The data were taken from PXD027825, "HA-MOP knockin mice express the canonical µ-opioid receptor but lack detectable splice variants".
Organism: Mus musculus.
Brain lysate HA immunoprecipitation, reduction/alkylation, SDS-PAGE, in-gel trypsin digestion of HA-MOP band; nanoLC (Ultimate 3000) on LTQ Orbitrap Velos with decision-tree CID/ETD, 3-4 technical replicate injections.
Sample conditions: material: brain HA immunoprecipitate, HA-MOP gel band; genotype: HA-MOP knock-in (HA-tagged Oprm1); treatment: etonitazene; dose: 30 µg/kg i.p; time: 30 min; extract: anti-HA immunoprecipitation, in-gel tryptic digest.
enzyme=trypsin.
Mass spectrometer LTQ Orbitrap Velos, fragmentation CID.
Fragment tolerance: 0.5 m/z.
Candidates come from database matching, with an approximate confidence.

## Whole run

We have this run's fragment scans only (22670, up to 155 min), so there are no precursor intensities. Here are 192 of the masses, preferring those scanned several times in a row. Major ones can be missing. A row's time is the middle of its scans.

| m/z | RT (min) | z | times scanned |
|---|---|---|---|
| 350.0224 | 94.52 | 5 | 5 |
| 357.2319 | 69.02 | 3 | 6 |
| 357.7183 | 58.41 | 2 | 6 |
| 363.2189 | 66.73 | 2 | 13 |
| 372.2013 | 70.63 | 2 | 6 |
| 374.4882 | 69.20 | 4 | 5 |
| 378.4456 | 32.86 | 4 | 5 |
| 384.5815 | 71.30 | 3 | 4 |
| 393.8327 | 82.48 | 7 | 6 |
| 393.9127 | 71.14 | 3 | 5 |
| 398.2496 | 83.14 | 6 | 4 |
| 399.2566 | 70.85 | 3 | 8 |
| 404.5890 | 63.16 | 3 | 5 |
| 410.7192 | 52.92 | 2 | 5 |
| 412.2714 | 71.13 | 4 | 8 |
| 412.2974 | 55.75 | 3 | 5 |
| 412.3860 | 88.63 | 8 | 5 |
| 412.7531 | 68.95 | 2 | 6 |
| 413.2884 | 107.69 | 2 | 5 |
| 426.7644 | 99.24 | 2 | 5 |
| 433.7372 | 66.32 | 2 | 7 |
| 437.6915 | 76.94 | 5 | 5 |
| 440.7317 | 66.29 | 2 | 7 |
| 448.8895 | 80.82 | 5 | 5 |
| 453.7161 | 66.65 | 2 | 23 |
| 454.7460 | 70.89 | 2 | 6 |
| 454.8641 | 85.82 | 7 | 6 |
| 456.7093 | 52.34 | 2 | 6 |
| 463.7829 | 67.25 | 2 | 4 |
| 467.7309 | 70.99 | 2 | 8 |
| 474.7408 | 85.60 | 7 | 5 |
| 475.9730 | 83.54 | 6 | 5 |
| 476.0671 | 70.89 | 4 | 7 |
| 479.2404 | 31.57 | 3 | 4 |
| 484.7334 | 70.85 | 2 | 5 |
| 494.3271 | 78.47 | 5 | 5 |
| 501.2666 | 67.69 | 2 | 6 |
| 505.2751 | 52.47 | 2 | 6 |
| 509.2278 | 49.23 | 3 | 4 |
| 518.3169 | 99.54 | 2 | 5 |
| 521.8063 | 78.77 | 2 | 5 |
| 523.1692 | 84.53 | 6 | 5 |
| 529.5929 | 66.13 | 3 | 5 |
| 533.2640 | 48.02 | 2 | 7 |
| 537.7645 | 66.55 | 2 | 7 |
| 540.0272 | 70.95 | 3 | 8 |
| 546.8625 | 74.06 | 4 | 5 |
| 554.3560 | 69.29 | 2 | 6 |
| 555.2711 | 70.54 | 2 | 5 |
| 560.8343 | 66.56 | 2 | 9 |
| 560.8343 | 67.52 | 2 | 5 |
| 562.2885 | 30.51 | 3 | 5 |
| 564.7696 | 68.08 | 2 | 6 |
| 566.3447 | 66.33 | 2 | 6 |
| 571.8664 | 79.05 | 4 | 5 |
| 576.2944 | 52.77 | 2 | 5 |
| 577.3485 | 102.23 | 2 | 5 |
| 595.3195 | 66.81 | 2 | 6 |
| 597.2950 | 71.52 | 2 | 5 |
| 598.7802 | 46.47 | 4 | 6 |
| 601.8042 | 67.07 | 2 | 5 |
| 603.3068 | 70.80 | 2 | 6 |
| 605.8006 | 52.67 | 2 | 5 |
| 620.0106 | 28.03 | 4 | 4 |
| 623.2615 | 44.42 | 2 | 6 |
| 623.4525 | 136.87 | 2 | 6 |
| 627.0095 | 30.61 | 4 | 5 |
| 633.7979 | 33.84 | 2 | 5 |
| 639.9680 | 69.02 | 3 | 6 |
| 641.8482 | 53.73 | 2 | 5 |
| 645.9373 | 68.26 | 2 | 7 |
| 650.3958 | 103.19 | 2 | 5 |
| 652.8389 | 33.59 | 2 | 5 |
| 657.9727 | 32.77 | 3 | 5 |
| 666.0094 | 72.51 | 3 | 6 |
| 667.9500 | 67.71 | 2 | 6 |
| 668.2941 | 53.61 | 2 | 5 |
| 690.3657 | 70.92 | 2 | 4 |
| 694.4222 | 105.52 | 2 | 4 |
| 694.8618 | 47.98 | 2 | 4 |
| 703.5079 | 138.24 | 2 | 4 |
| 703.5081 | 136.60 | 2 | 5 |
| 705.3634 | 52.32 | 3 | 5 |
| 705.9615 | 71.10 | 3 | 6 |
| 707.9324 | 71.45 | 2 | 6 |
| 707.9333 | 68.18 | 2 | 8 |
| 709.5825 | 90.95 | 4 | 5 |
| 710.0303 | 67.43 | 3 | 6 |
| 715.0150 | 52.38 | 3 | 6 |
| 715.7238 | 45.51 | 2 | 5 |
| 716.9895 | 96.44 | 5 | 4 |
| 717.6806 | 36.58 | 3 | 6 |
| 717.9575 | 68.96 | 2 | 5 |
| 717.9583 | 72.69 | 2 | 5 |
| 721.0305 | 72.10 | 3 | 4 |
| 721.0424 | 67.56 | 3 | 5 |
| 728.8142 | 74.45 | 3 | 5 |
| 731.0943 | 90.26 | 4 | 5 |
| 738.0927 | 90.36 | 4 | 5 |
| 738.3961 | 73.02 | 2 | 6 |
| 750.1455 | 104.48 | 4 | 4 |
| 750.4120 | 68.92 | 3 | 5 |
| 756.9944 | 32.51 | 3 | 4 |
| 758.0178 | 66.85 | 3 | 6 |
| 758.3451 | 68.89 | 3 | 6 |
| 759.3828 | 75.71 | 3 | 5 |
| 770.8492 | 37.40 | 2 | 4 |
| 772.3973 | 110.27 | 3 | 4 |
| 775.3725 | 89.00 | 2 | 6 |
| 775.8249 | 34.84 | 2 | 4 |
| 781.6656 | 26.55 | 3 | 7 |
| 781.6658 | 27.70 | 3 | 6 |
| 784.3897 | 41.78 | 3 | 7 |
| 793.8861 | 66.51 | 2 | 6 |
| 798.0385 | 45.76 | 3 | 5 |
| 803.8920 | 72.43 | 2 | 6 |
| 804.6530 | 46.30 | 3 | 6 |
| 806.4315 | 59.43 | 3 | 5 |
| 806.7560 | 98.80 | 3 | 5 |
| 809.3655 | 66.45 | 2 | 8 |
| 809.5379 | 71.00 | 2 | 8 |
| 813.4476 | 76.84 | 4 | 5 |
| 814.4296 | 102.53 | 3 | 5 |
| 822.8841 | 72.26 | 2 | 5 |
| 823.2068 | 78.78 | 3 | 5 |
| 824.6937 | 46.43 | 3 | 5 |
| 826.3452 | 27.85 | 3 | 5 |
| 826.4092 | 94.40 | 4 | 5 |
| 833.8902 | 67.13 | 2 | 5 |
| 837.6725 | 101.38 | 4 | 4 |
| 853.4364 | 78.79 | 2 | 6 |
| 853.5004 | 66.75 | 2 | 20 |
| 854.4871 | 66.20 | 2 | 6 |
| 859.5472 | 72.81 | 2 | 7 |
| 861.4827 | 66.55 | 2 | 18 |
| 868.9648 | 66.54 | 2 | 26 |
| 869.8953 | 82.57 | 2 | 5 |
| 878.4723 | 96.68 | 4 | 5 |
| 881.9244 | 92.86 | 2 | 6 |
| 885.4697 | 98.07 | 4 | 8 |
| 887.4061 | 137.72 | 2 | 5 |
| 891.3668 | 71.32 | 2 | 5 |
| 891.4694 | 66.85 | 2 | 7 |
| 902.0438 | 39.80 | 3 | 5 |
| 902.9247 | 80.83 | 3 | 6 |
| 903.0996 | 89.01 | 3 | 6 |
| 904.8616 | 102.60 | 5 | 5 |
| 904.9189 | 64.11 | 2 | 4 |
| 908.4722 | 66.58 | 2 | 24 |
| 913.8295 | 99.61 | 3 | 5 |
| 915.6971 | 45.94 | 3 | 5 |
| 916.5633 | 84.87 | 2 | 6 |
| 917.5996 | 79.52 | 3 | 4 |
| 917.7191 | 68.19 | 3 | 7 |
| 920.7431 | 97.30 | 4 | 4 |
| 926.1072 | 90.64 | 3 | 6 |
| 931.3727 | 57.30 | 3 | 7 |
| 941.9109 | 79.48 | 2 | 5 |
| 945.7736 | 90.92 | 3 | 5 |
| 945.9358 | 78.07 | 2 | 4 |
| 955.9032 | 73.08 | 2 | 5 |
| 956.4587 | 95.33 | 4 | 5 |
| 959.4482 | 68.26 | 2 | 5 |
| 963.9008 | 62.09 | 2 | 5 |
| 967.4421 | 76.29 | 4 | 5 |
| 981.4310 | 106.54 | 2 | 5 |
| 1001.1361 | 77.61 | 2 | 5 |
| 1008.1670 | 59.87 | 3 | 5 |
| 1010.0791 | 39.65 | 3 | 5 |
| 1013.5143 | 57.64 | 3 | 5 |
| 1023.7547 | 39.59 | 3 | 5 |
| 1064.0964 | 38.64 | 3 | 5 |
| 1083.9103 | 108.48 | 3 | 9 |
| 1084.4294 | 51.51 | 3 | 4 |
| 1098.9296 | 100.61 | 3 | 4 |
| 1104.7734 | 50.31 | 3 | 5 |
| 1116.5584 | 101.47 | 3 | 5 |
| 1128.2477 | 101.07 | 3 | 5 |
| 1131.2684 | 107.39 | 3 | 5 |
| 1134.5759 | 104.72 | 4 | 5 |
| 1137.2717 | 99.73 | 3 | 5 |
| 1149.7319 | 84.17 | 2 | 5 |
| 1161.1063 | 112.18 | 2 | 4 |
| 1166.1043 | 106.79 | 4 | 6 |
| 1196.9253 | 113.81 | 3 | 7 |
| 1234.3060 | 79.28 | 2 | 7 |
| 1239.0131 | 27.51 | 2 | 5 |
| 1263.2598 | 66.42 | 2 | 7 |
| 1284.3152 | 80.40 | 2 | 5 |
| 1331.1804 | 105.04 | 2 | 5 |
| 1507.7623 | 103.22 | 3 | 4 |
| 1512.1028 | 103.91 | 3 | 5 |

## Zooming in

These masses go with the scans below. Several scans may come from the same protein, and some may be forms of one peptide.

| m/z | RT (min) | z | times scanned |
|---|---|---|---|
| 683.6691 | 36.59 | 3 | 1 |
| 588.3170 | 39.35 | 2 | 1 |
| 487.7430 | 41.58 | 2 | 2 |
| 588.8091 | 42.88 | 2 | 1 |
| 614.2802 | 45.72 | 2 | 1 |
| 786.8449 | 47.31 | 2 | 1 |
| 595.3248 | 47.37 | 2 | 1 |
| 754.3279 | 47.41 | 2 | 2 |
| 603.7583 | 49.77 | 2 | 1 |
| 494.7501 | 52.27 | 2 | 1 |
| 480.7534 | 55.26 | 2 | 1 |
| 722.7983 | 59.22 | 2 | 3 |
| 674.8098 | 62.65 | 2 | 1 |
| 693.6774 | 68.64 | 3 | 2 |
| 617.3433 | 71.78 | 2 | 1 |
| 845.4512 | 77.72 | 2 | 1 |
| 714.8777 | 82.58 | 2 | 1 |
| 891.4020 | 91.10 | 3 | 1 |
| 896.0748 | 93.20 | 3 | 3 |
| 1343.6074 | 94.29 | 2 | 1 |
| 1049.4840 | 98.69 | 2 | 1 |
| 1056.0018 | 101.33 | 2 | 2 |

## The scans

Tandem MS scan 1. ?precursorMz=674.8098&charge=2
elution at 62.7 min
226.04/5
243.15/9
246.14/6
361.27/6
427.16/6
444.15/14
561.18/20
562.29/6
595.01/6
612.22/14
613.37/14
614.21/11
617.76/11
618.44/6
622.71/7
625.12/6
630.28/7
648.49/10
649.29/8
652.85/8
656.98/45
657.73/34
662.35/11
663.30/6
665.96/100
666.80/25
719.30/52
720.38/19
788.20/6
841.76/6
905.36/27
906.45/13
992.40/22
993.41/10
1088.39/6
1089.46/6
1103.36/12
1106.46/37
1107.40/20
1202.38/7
Interpreted peaks:
226.04,b2-NH3+
243.15,b2+
246.14,y2+
361.27,y3+
427.16,b4-NH3+
444.15,b4+
561.18,y5+
562.29,y5+ isotope
612.22,b5-H2O+
617.76,y11++
630.28,b5+
662.35,y6+
665.96,precursor-H2O++
719.30,y7+
720.38,y7+ isotope
788.20,b7+
905.36,y8+
906.45,y8+ isotope
992.40,y9+
993.41,y9+ isotope
1088.39,y10-H2O+
1103.36,b10+
1106.46,y10+
1107.40,y10+ isotope
1202.38,b11+
Rank 1: NQNSWGTGE[+14.0157]DVK (strong)

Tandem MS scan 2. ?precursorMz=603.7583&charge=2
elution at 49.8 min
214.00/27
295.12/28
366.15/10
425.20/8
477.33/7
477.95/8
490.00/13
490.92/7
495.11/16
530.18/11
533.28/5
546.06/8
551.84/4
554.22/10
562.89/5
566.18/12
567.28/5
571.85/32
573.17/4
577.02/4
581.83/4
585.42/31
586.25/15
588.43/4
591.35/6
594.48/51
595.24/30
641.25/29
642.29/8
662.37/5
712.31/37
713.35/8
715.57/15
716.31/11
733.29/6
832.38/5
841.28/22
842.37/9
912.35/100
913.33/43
Interpreted peaks:
295.12,b2+
366.15,b3+
425.20,y3+
495.11,b4+
530.18,y9++
554.22,y4+
566.18,b5+
567.28,b5+ isotope
594.48,precursor-H2O++
641.25,y5+
642.29,y5+ isotope
712.31,y6+
713.35,y6+ isotope
841.28,y7+
842.37,y7+ isotope
912.35,y8+
913.33,y8+ isotope
Rank 1: FM[+15.9949]AEASESYR (very strong)

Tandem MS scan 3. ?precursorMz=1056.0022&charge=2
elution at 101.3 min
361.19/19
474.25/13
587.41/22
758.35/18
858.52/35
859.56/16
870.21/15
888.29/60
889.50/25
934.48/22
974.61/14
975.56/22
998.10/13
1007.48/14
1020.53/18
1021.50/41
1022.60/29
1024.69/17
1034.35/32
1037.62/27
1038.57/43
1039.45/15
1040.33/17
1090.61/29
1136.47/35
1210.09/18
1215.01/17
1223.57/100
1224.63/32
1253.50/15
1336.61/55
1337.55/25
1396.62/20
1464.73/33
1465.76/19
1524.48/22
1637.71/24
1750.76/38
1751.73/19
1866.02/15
Interpreted peaks:
361.19,y3+
474.25,y4+
587.41,y5+
758.35,b6-NH3+
858.52,y7+
859.56,y7+ isotope
870.21,b7-H2O+
888.29,b7+
934.48,y15++
975.56,b8+
1021.50,y8+
1022.60,y8+ isotope
1090.61,b9+
1136.47,y9+
1223.57,y10+
1224.63,y10+ isotope
1253.50,b10+
1336.61,y11+
1337.55,y11+ isotope
1396.62,b11+
1464.73,y12+
1465.76,y12+ isotope
1524.48,b12+
1637.71,b13+
1750.76,b14+
1751.73,b14+ isotope
1866.02,b15+
Rank 1: DQM[+15.9949]QQQLSDYE[+14.0157]QLLDVK (strong)

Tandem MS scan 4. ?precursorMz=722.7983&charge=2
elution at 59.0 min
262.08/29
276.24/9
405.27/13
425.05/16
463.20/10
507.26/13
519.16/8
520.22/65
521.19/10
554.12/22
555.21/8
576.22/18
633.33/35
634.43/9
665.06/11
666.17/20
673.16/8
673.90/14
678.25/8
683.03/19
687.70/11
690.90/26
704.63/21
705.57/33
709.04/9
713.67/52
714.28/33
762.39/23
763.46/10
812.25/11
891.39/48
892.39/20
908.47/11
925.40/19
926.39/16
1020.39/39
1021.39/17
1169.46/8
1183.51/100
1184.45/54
Interpreted peaks:
262.08,b2+
276.24,y2+
405.27,y3+
425.05,b3+
520.22,y4+
521.19,y4+ isotope
554.12,b4+
555.21,b4+ isotope
633.33,y5+
634.43,y5+ isotope
666.17,b5-NH3+
713.67,precursor-H2O++
762.39,y6+
763.46,y6+ isotope
812.25,b6+
891.39,y7+
892.39,y7+ isotope
925.40,b7+
1020.39,y8+
1021.39,y8+ isotope
1169.46,b9+
1183.51,y9+
1184.45,y9+ isotope
Rank 1: NM[+15.9949]YEEEIN[+0.9840]ETR (very strong)

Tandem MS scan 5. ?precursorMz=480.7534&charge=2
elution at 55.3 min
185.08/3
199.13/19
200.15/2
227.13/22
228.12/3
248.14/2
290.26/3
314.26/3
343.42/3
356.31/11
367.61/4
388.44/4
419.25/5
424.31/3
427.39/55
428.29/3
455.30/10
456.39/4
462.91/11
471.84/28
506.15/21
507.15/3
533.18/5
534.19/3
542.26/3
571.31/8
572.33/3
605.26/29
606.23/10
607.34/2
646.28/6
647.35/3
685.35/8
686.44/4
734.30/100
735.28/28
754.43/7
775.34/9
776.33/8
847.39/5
Interpreted peaks:
199.13,a2+
227.13,b2+
290.26,y2+
356.31,b3+
367.61,y6++
419.25,y3+
424.31,y7++
455.30,b4+
456.39,b4+ isotope
471.84,precursor-H2O++
506.15,y4+
507.15,y4+ isotope
542.26,b5+
605.26,y5+
606.23,y5+ isotope
734.30,y6+
735.28,y6+ isotope
847.39,y7+
Rank 1: ILEVSEDR (very strong)

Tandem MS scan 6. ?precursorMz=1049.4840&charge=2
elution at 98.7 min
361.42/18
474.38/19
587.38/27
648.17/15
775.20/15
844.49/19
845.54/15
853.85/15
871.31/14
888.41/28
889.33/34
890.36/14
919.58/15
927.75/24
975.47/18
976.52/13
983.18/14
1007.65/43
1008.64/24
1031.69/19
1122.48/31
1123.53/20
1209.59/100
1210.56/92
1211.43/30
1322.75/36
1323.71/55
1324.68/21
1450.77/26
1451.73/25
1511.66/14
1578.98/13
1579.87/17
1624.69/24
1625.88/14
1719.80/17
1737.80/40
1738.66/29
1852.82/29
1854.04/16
Interpreted peaks:
361.42,y3+
474.38,y4+
587.38,y5+
775.20,b6+
871.31,b7-NH3+
888.41,b7+
975.47,b8+
976.52,b8+ isotope
983.18,y16-H2O++
1323.71,y11+
1324.68,y11+ isotope
1451.73,y12+
1511.66,b12+
1579.87,y13+
1624.69,b13+
1625.88,b13+ isotope
1719.80,b14-H2O+
1737.80,b14+
1738.66,b14+ isotope
1852.82,b15+
Rank 1: DQM[+15.9949]QQQLSDYEQ[+0.9840]LLDVK (weak) / DQ[+0.9840]M[+15.9949]QQQLSDYEQLLDVK (very weak) / DQM[+15.9949]QQ[+0.9840]QLSDYEQLLDVK (very weak) / DQM[+15.9949]Q[+0.9840]QQLSDYEQLLDVK (very weak)
The fragments leave the site open.

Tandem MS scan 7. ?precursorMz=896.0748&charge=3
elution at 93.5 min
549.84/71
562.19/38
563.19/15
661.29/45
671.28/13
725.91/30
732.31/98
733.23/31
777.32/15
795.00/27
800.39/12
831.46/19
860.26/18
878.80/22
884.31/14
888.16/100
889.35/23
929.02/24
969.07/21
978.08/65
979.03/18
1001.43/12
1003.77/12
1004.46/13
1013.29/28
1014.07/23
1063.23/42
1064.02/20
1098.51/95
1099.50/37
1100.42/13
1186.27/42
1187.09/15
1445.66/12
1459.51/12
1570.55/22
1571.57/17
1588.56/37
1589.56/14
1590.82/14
Interpreted peaks:
549.84,y10++
562.19,y4+
563.19,y4+ isotope
661.29,y5+
671.28,b6+
732.31,y6+
733.23,y6+ isotope
795.00,b13++
800.39,b7+
831.46,y7+
969.07,b17-H2O++
978.08,b17++
1001.43,y9+
1004.46,b18-H2O++
1013.29,b18++
1063.23,b19++
1098.51,y10+
1099.50,y10+ isotope
1186.27,y20++
1445.66,b12+
1570.55,b13-H2O+
1571.57,b13-H2O+ isotope
1588.56,b13+
1589.56,b13+ isotope
Rank 1: TTIPEEEEEEEEE[+14.0157]PIGVAVEEER (very weak) / TTIPEEEEEEEE[+14.0157]EPIGVAVEEER (very weak) / TTIPEEEEEEE[+14.0157]EEPIGVAVEEER (very weak) / TTIPEEEEE[+14.0157]EEEEPIGVAVEEER (very weak)
The fragments leave the site open.

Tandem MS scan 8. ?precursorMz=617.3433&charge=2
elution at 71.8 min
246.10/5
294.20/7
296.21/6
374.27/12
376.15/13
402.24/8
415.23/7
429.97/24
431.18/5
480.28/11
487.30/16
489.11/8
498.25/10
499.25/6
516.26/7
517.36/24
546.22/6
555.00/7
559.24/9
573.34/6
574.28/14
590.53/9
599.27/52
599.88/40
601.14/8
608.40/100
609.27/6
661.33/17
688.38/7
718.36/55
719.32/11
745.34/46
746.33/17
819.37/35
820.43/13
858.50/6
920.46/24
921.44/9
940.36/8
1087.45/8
Interpreted peaks:
246.10,y2+
296.21,b3-H2O+
374.27,y3+
415.23,b4+
487.30,y4+
498.25,b5-H2O+
516.26,b5+
517.36,y10++
573.34,b6+
574.28,y5+
608.40,precursor-H2O++
661.33,y6+
718.36,y7+
719.32,y7+ isotope
819.37,y8+
820.43,y8+ isotope
920.46,y9+
921.44,y9+ isotope
Rank 1: LSLTTGSSIQAR (very strong)

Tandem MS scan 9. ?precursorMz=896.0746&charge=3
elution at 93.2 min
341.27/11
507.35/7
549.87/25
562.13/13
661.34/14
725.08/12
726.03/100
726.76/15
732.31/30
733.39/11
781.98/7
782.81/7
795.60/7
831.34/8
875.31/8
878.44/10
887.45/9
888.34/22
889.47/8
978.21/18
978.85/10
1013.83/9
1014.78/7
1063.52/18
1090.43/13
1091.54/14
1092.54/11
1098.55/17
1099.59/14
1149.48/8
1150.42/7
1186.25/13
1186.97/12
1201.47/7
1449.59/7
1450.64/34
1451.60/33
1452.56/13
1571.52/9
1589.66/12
Interpreted peaks: no assignments
Rank 1: unidentified

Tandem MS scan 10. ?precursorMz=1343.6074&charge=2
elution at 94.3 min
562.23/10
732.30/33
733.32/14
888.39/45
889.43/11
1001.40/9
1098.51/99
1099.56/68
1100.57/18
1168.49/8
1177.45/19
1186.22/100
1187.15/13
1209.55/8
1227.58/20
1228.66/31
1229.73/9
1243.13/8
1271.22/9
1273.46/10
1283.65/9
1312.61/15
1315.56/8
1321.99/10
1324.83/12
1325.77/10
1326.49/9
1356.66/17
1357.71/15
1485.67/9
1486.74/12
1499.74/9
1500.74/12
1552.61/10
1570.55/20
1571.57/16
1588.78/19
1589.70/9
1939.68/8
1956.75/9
Interpreted peaks: no assignments
Rank 1: none found

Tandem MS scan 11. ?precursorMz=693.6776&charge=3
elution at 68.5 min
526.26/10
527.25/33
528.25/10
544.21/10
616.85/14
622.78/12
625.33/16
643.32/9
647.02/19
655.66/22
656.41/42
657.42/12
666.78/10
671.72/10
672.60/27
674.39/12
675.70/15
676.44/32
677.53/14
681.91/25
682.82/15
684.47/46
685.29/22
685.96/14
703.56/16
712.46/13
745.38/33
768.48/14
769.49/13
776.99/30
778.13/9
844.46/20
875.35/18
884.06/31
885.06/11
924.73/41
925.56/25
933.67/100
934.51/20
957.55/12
Interpreted peaks:
527.25,y5+
528.25,y5+ isotope
656.41,y6+
657.42,y6+ isotope
712.46,b13++
776.99,b14++
884.06,y16++
933.67,y17++
Rank 1: NVVGQHLQEM[+15.9949]GTIEPPDAK (strong)

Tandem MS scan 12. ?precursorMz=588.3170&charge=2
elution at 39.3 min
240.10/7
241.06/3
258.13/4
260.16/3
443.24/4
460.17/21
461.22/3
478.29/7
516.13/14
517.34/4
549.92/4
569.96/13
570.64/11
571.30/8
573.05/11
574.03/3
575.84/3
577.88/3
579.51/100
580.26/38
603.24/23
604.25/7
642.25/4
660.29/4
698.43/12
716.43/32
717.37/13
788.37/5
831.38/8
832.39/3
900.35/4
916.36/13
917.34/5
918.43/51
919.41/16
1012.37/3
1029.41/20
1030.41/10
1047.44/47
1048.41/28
Interpreted peaks:
240.10,b2-H2O+
258.13,b2+
260.16,y2+
443.24,b4-NH3+
460.17,b4+
461.22,b4+ isotope
516.13,y5+
579.51,precursor-H2O++
603.24,y6+
604.25,y6+ isotope
642.25,b6-H2O+
660.29,b6+
698.43,y7-H2O+
716.43,y7+
717.37,y7+ isotope
788.37,b8+
831.38,y8+
832.39,y8+ isotope
900.35,y9-H2O+
916.36,b9+
917.34,b9+ isotope
918.43,y9+
919.41,y9+ isotope
1012.37,b10-NH3+
1029.41,b10+
1047.44,y10+
1048.41,y10+ isotope
Rank 1: KESDLSGAQIK (very strong)

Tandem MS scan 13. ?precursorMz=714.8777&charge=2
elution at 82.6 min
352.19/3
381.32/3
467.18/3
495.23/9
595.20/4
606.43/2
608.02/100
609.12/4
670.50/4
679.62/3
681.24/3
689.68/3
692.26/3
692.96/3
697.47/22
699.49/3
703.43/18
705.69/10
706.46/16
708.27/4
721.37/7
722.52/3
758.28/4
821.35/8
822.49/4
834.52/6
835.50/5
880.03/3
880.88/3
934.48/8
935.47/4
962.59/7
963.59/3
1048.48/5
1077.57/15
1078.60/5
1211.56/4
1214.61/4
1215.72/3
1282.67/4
Interpreted peaks:
352.19,b3+
467.18,b4+
495.23,y4+
595.20,b5+
608.02,y10++
703.43,y6-H2O+
705.69,precursor-H2O++
708.27,b6+
721.37,y6+
722.52,y6+ isotope
821.35,b7+
822.49,b7+ isotope
834.52,y7+
934.48,b8+
935.47,b8+ isotope
962.59,y8+
963.59,y8+ isotope
1048.48,b9+
1077.57,y9+
1078.60,y9+ isotope
1211.56,b10+
1214.61,y10+
1215.72,y10+ isotope
1282.67,b11+
Rank 1: AE[+14.0157]HDQLLLNYAK (strong)

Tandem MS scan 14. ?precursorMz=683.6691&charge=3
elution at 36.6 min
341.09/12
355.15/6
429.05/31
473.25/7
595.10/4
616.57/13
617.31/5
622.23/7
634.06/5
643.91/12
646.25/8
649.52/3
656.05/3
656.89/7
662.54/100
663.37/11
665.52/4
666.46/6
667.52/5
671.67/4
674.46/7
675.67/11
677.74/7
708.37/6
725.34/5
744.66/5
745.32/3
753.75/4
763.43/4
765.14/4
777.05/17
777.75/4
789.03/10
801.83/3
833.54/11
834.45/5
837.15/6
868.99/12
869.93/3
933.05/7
Interpreted peaks:
473.25,y4+
617.31,b6-NH3+
643.91,y10++
662.54,b11++
725.34,y6+
763.43,b7+
777.05,y12++
789.03,b13++
833.54,y13++
868.99,y14++
933.05,y15++
Rank 1: LAQALHEM[+15.9949]REQ[+0.9840]HDAQVR (strong)

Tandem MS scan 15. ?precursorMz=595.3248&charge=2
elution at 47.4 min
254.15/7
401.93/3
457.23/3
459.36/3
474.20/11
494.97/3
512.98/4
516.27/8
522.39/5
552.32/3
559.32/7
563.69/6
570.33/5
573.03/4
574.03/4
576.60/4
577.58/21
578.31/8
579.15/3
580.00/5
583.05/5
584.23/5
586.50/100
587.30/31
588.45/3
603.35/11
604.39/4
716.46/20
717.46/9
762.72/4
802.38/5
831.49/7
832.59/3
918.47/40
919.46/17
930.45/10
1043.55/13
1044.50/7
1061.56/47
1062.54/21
Relative to scan 12, this peptide measures about 14.02 Da heavier. Shared peaks include that scan's y5+, y6+, y7+, y8+ and y9+. Shifted by that mass: scan 12's b4+ to 474.20, b8+ to 802.38, b9+ to 930.45, b10+ to 1043.55, y10+ to 1061.56.
Interpreted peaks:
254.15,b2-H2O+
457.23,b4-NH3+
459.36,y4+
474.20,b4+
516.27,y5+
559.32,a5+
570.33,b5-NH3+
586.50,precursor-H2O++
603.35,y6+
604.39,y6+ isotope
716.46,y7+
717.46,y7+ isotope
802.38,b8+
831.49,y8+
832.59,y8+ isotope
918.47,y9+
919.46,y9+ isotope
930.45,b9+
1043.55,b10+
1061.56,y10+
1062.54,y10+ isotope
Rank 1: KE[+14.0157]SDLSGAQIK (strong)

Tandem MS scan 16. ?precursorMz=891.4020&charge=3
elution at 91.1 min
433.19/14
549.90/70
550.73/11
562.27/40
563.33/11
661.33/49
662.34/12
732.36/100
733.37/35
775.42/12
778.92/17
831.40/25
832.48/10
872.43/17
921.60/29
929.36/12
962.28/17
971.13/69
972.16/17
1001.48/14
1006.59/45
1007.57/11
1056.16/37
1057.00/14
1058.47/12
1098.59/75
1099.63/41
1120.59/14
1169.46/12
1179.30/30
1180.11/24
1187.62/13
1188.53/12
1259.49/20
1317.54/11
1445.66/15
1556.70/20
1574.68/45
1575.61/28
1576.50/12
Interpreted peaks:
433.19,y3+
549.90,y10++
562.27,y4+
563.33,y4+ isotope
661.33,y5+
662.34,y5+ isotope
732.36,y6+
733.37,y6+ isotope
778.92,b13-H2O++
831.40,y7+
832.48,y7+ isotope
872.43,y15++
921.60,b16++
929.36,b8+
971.13,b17++
1001.48,y9+ or y17++
1006.59,b18++
1056.16,b19++
1058.47,b9+
1098.59,y10+
1099.63,y10+ isotope
1120.59,b20++
1169.46,b10-H2O+
1179.30,y20++
1187.62,b10+
1188.53,b10+ isotope
1445.66,b12+
1556.70,b13-H2O+
1574.68,b13+
1575.61,b13+ isotope
Rank 1: TTIPEEEEEEEEEPIGVAVEEER (very strong)

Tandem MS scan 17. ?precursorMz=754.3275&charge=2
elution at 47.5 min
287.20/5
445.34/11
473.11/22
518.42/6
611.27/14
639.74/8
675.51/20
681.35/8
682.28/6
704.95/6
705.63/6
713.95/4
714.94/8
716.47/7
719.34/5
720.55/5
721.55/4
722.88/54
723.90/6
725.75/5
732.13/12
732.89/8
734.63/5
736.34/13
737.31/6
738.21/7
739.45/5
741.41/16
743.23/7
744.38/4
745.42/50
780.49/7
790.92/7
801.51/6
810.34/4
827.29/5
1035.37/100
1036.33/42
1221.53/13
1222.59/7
Interpreted peaks:
287.20,b3+
445.34,a4+
473.11,b4+
518.42,y9++
611.27,y10++
675.51,y11++
681.35,y6+
745.42,precursor-H2O++
827.29,b7+
1035.37,y9+
1036.33,y9+ isotope
1221.53,y10+
1222.59,y10+ isotope
Rank 1: ASQWPQESDM[+15.9949]GQK (strong)

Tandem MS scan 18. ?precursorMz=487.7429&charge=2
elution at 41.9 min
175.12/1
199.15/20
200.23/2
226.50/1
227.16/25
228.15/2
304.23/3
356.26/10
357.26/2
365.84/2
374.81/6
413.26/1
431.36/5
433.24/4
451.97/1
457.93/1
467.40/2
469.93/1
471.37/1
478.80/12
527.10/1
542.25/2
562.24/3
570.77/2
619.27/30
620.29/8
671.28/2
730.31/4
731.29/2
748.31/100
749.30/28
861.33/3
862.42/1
Interpreted peaks:
175.12,y1+
199.15,a2+
227.16,b2+
304.23,y2+
356.26,b3+
357.26,b3+ isotope
365.84,y6-H2O++
374.81,y6++
413.26,b4+
431.36,y7++
433.24,y3+
478.80,precursor-H2O++
542.25,b5+
562.24,y4+
619.27,y5+
620.29,y5+ isotope
671.28,b6+
730.31,y6-H2O+
748.31,y6+
749.30,y6+ isotope
861.33,y7+
862.42,y7+ isotope
Rank 1: LLEGEEER (very strong)

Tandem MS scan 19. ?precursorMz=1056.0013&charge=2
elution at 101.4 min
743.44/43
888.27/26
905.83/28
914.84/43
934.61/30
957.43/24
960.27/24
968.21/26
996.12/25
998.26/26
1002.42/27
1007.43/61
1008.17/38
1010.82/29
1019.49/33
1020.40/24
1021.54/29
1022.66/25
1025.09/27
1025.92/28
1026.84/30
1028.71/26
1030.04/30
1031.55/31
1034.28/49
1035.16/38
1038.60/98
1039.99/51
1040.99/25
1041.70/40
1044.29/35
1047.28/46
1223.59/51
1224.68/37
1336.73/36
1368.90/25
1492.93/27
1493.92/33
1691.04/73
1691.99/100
Interpreted peaks: no assignments
Rank 1: none found

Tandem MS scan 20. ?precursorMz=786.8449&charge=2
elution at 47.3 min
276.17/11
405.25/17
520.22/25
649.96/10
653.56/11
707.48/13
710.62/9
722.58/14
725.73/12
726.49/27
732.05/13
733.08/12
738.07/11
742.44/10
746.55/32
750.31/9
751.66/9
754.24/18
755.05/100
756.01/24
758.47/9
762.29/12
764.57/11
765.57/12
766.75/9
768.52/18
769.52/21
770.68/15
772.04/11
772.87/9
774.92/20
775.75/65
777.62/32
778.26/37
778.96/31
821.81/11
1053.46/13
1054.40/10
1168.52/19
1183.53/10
Relative to scan 4, the neutral mass is about 128.09 Da heavier. Recurring here: scan 4's y2+, y3+, y4+, y6+ and y9+. Moved by the same mass: that scan's b7+ to 1053.46 (b8+ here).
Interpreted peaks:
276.17,y2+
405.25,y3+
520.22,y4+
762.29,y6+
778.26,precursor-H2O++
1053.46,b8+
1054.40,b8+ isotope
1168.52,b9+
1183.53,y9+
Rank 1: KNM[+15.9949]YEEEIN[+0.9840]ETR (very strong)

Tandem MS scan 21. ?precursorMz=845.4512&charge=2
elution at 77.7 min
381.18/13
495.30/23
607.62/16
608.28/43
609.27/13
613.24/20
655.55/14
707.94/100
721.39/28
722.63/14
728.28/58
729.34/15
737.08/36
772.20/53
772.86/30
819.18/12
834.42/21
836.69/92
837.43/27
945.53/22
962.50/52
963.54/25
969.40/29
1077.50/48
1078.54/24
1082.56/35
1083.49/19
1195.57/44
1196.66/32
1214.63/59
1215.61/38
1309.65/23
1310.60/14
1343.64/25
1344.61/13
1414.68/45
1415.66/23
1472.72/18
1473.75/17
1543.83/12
Compared with scan 13, this peptide measures about 261.15 Da heavier. Shared peaks include that scan's y4+, y6+, y7+, y8+, y9+ and y10+. Moved by the same mass: scan 13's b3+ to 613.24 (b5+ here), b4+ to 728.28 (b6+ here), b6+ to 969.40 (b8+ here), b7+ to 1082.56 (b9+ here), b8+ to 1195.57 (b10+ here).
Interpreted peaks:
381.18,y3+
495.30,y4+
608.28,y5+
609.27,y5+ isotope
613.24,b5+
655.55,b11++
707.94,y12++
721.39,y6+
728.28,b6+
729.34,b6+ isotope
737.08,b12++
772.86,b13++
834.42,y7+
836.69,precursor-H2O++
837.43,precursor-NH3++
945.53,y8-NH3+
962.50,y8+
963.54,y8+ isotope
969.40,b8+
1077.50,y9+
1078.54,y9+ isotope
1082.56,b9+
1083.49,b9+ isotope
1195.57,b10+
1196.66,b10+ isotope
1214.63,y10+
1215.61,y10+ isotope
1309.65,b11+
1310.60,b11+ isotope
1343.64,y11+
1344.61,y11+ isotope
1414.68,y12+
1415.66,y12+ isotope
1472.72,b12+
1473.75,b12+ isotope
1543.83,b13+
Rank 1: FKAEHDQLLLNYAK (very strong)

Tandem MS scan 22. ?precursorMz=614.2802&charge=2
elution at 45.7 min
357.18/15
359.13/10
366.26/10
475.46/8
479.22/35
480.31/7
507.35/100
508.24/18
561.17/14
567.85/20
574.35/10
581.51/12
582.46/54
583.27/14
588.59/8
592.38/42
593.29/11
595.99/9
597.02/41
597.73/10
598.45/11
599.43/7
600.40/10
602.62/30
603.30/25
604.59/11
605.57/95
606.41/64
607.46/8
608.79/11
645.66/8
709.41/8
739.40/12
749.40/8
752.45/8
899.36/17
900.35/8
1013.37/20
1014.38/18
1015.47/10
Interpreted peaks:
479.22,y4+
480.31,y4+ isotope
507.35,y8++
592.38,y5+
593.29,y5+ isotope
605.57,precursor-H2O++
739.40,y6+
749.40,b6+
899.36,y7+
900.35,y7+ isotope
1013.37,y8+
Rank 1: TLNC[+57.0215]M[+15.9949]IGQM[+15.9949]K (very strong)

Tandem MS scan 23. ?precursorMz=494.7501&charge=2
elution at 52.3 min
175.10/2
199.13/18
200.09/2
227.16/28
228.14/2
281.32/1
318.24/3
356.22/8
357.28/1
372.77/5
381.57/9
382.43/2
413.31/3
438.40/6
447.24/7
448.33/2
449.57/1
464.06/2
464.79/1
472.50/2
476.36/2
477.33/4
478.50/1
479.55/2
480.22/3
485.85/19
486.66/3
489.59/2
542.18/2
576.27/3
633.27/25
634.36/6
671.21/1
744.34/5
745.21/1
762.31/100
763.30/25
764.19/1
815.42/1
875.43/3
Relative to scan 18, the neutral mass is about 14.01 Da heavier. Recurring here: that scan's b2+, b3+, b4+, b5+ and y1+. Moved by the same mass: scan 18's y2+ to 318.24, y3+ to 447.24, y4+ to 576.27, y5+ to 633.27, y6+ to 762.31.
Interpreted peaks:
175.10,y1+
199.13,a2+
227.16,b2+
318.24,y2+
356.22,b3+
357.28,b3+ isotope
372.77,y6-H2O++
381.57,y6++
413.31,b4+
438.40,y7++
447.24,y3+
448.33,y3+ isotope
485.85,precursor-H2O++
542.18,b5+
576.27,y4+
633.27,y5+
634.36,y5+ isotope
744.34,y6-H2O+
762.31,y6+
763.30,y6+ isotope
875.43,y7+
Rank 1: LLEGEEE[+14.0157]R (strong)

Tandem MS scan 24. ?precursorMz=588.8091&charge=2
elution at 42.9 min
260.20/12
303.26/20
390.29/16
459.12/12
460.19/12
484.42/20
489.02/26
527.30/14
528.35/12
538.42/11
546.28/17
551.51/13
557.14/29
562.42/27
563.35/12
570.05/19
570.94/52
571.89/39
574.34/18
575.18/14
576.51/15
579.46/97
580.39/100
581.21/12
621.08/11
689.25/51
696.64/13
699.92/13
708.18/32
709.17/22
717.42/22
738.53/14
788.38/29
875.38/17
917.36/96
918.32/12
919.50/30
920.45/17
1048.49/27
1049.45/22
Interpreted peaks:
260.20,y2+
460.19,b4+ or y4+
579.46,precursor-H2O++
717.42,y7+
788.38,b8+
917.36,b9+
918.32,b9+ isotope
919.50,y9+
920.45,y9+ isotope
1048.49,y10+
1049.45,y10+ isotope
Rank 1: KESDLSGAQ[+0.9840]IK (strong)

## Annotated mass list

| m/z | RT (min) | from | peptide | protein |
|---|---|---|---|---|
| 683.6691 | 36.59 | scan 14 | LAQALHEM[+15.9949]REQ[+0.9840]HDAQVR | Lmnb1 |
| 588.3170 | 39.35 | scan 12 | KESDLSGAQIK | Lmnb1 |
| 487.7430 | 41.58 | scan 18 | LLEGEEER | Lmnb1 (or a close relative) |
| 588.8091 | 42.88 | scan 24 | KESDLSGAQ[+0.9840]IK | Lmnb1 |
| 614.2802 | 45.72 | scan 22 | TLNC[+57.0215]M[+15.9949]IGQM[+15.9949]K | Exoc5 |
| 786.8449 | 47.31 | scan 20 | KNM[+15.9949]YEEEIN[+0.9840]ETR | Lmnb1 |
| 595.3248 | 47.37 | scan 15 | KE[+14.0157]SDLSGAQIK | Lmnb1 |
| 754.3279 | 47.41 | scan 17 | ASQWPQESDM[+15.9949]GQK | Sun1 |
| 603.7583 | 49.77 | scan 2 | FM[+15.9949]AEASESYR | Bcar3 |
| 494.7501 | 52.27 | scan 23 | LLEGEEE[+14.0157]R | Lmnb1 (or a close relative) |
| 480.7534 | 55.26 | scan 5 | ILEVSEDR | Bcar3 |
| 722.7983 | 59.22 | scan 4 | NM[+15.9949]YEEEIN[+0.9840]ETR | Lmnb1 |
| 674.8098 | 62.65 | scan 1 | NQNSWGTGE[+14.0157]DVK | Lmnb1 |
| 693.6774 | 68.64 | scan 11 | NVVGQHLQEM[+15.9949]GTIEPPDAK | Sun1 |
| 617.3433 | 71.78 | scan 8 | LSLTTGSSIQAR | Bcar3 |
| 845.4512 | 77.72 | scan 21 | FKAEHDQLLLNYAK | Lmnb1 |
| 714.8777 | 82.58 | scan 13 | AE[+14.0157]HDQLLLNYAK | Lmnb1 |
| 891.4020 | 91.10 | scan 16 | TTIPEEEEEEEEEPIGVAVEEER | Lmnb1 |
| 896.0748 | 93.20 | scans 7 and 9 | TTIPEEEEEEEEE[+14.0157]PIGVAVEEER (only a guess) | Lmnb1, if the peptide is right |
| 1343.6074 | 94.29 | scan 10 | unknown | - |
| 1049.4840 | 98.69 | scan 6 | DQM[+15.9949]QQQLSDYEQ[+0.9840]LLDVK (site uncertain) | Lmnb1 |
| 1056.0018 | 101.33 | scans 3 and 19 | DQM[+15.9949]QQQLSDYE[+14.0157]QLLDVK | Lmnb1 |

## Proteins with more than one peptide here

- Scans 1, 3, 4, 6, 12, 13, 14, 15, 16, 18, 20, 21, 23 and 24: 10 peptides of Lamin-B1 (Lmnb1, P14733). These scans cover residues 111-135, 210-221, 243-259, 352-368, 381-388, 518-529 and 549-571 of its 588 residues. 1 of the peptides could also come from a close relative. Scan 7 may belong here too.
- Scans 2, 5 and 8: 3 peptides of Breast cancer anti-estrogen resistance protein 3 homolog (Bcar3, Q9QZK2). These scans cover residues 283-294, 561-568 and 744-753 of its 820 residues.
- Scans 11 and 17: 2 peptides of SUN domain-containing protein 1 (Sun1, Q9D666). These scans cover residues 481-493 and 538-556 of its 913 residues.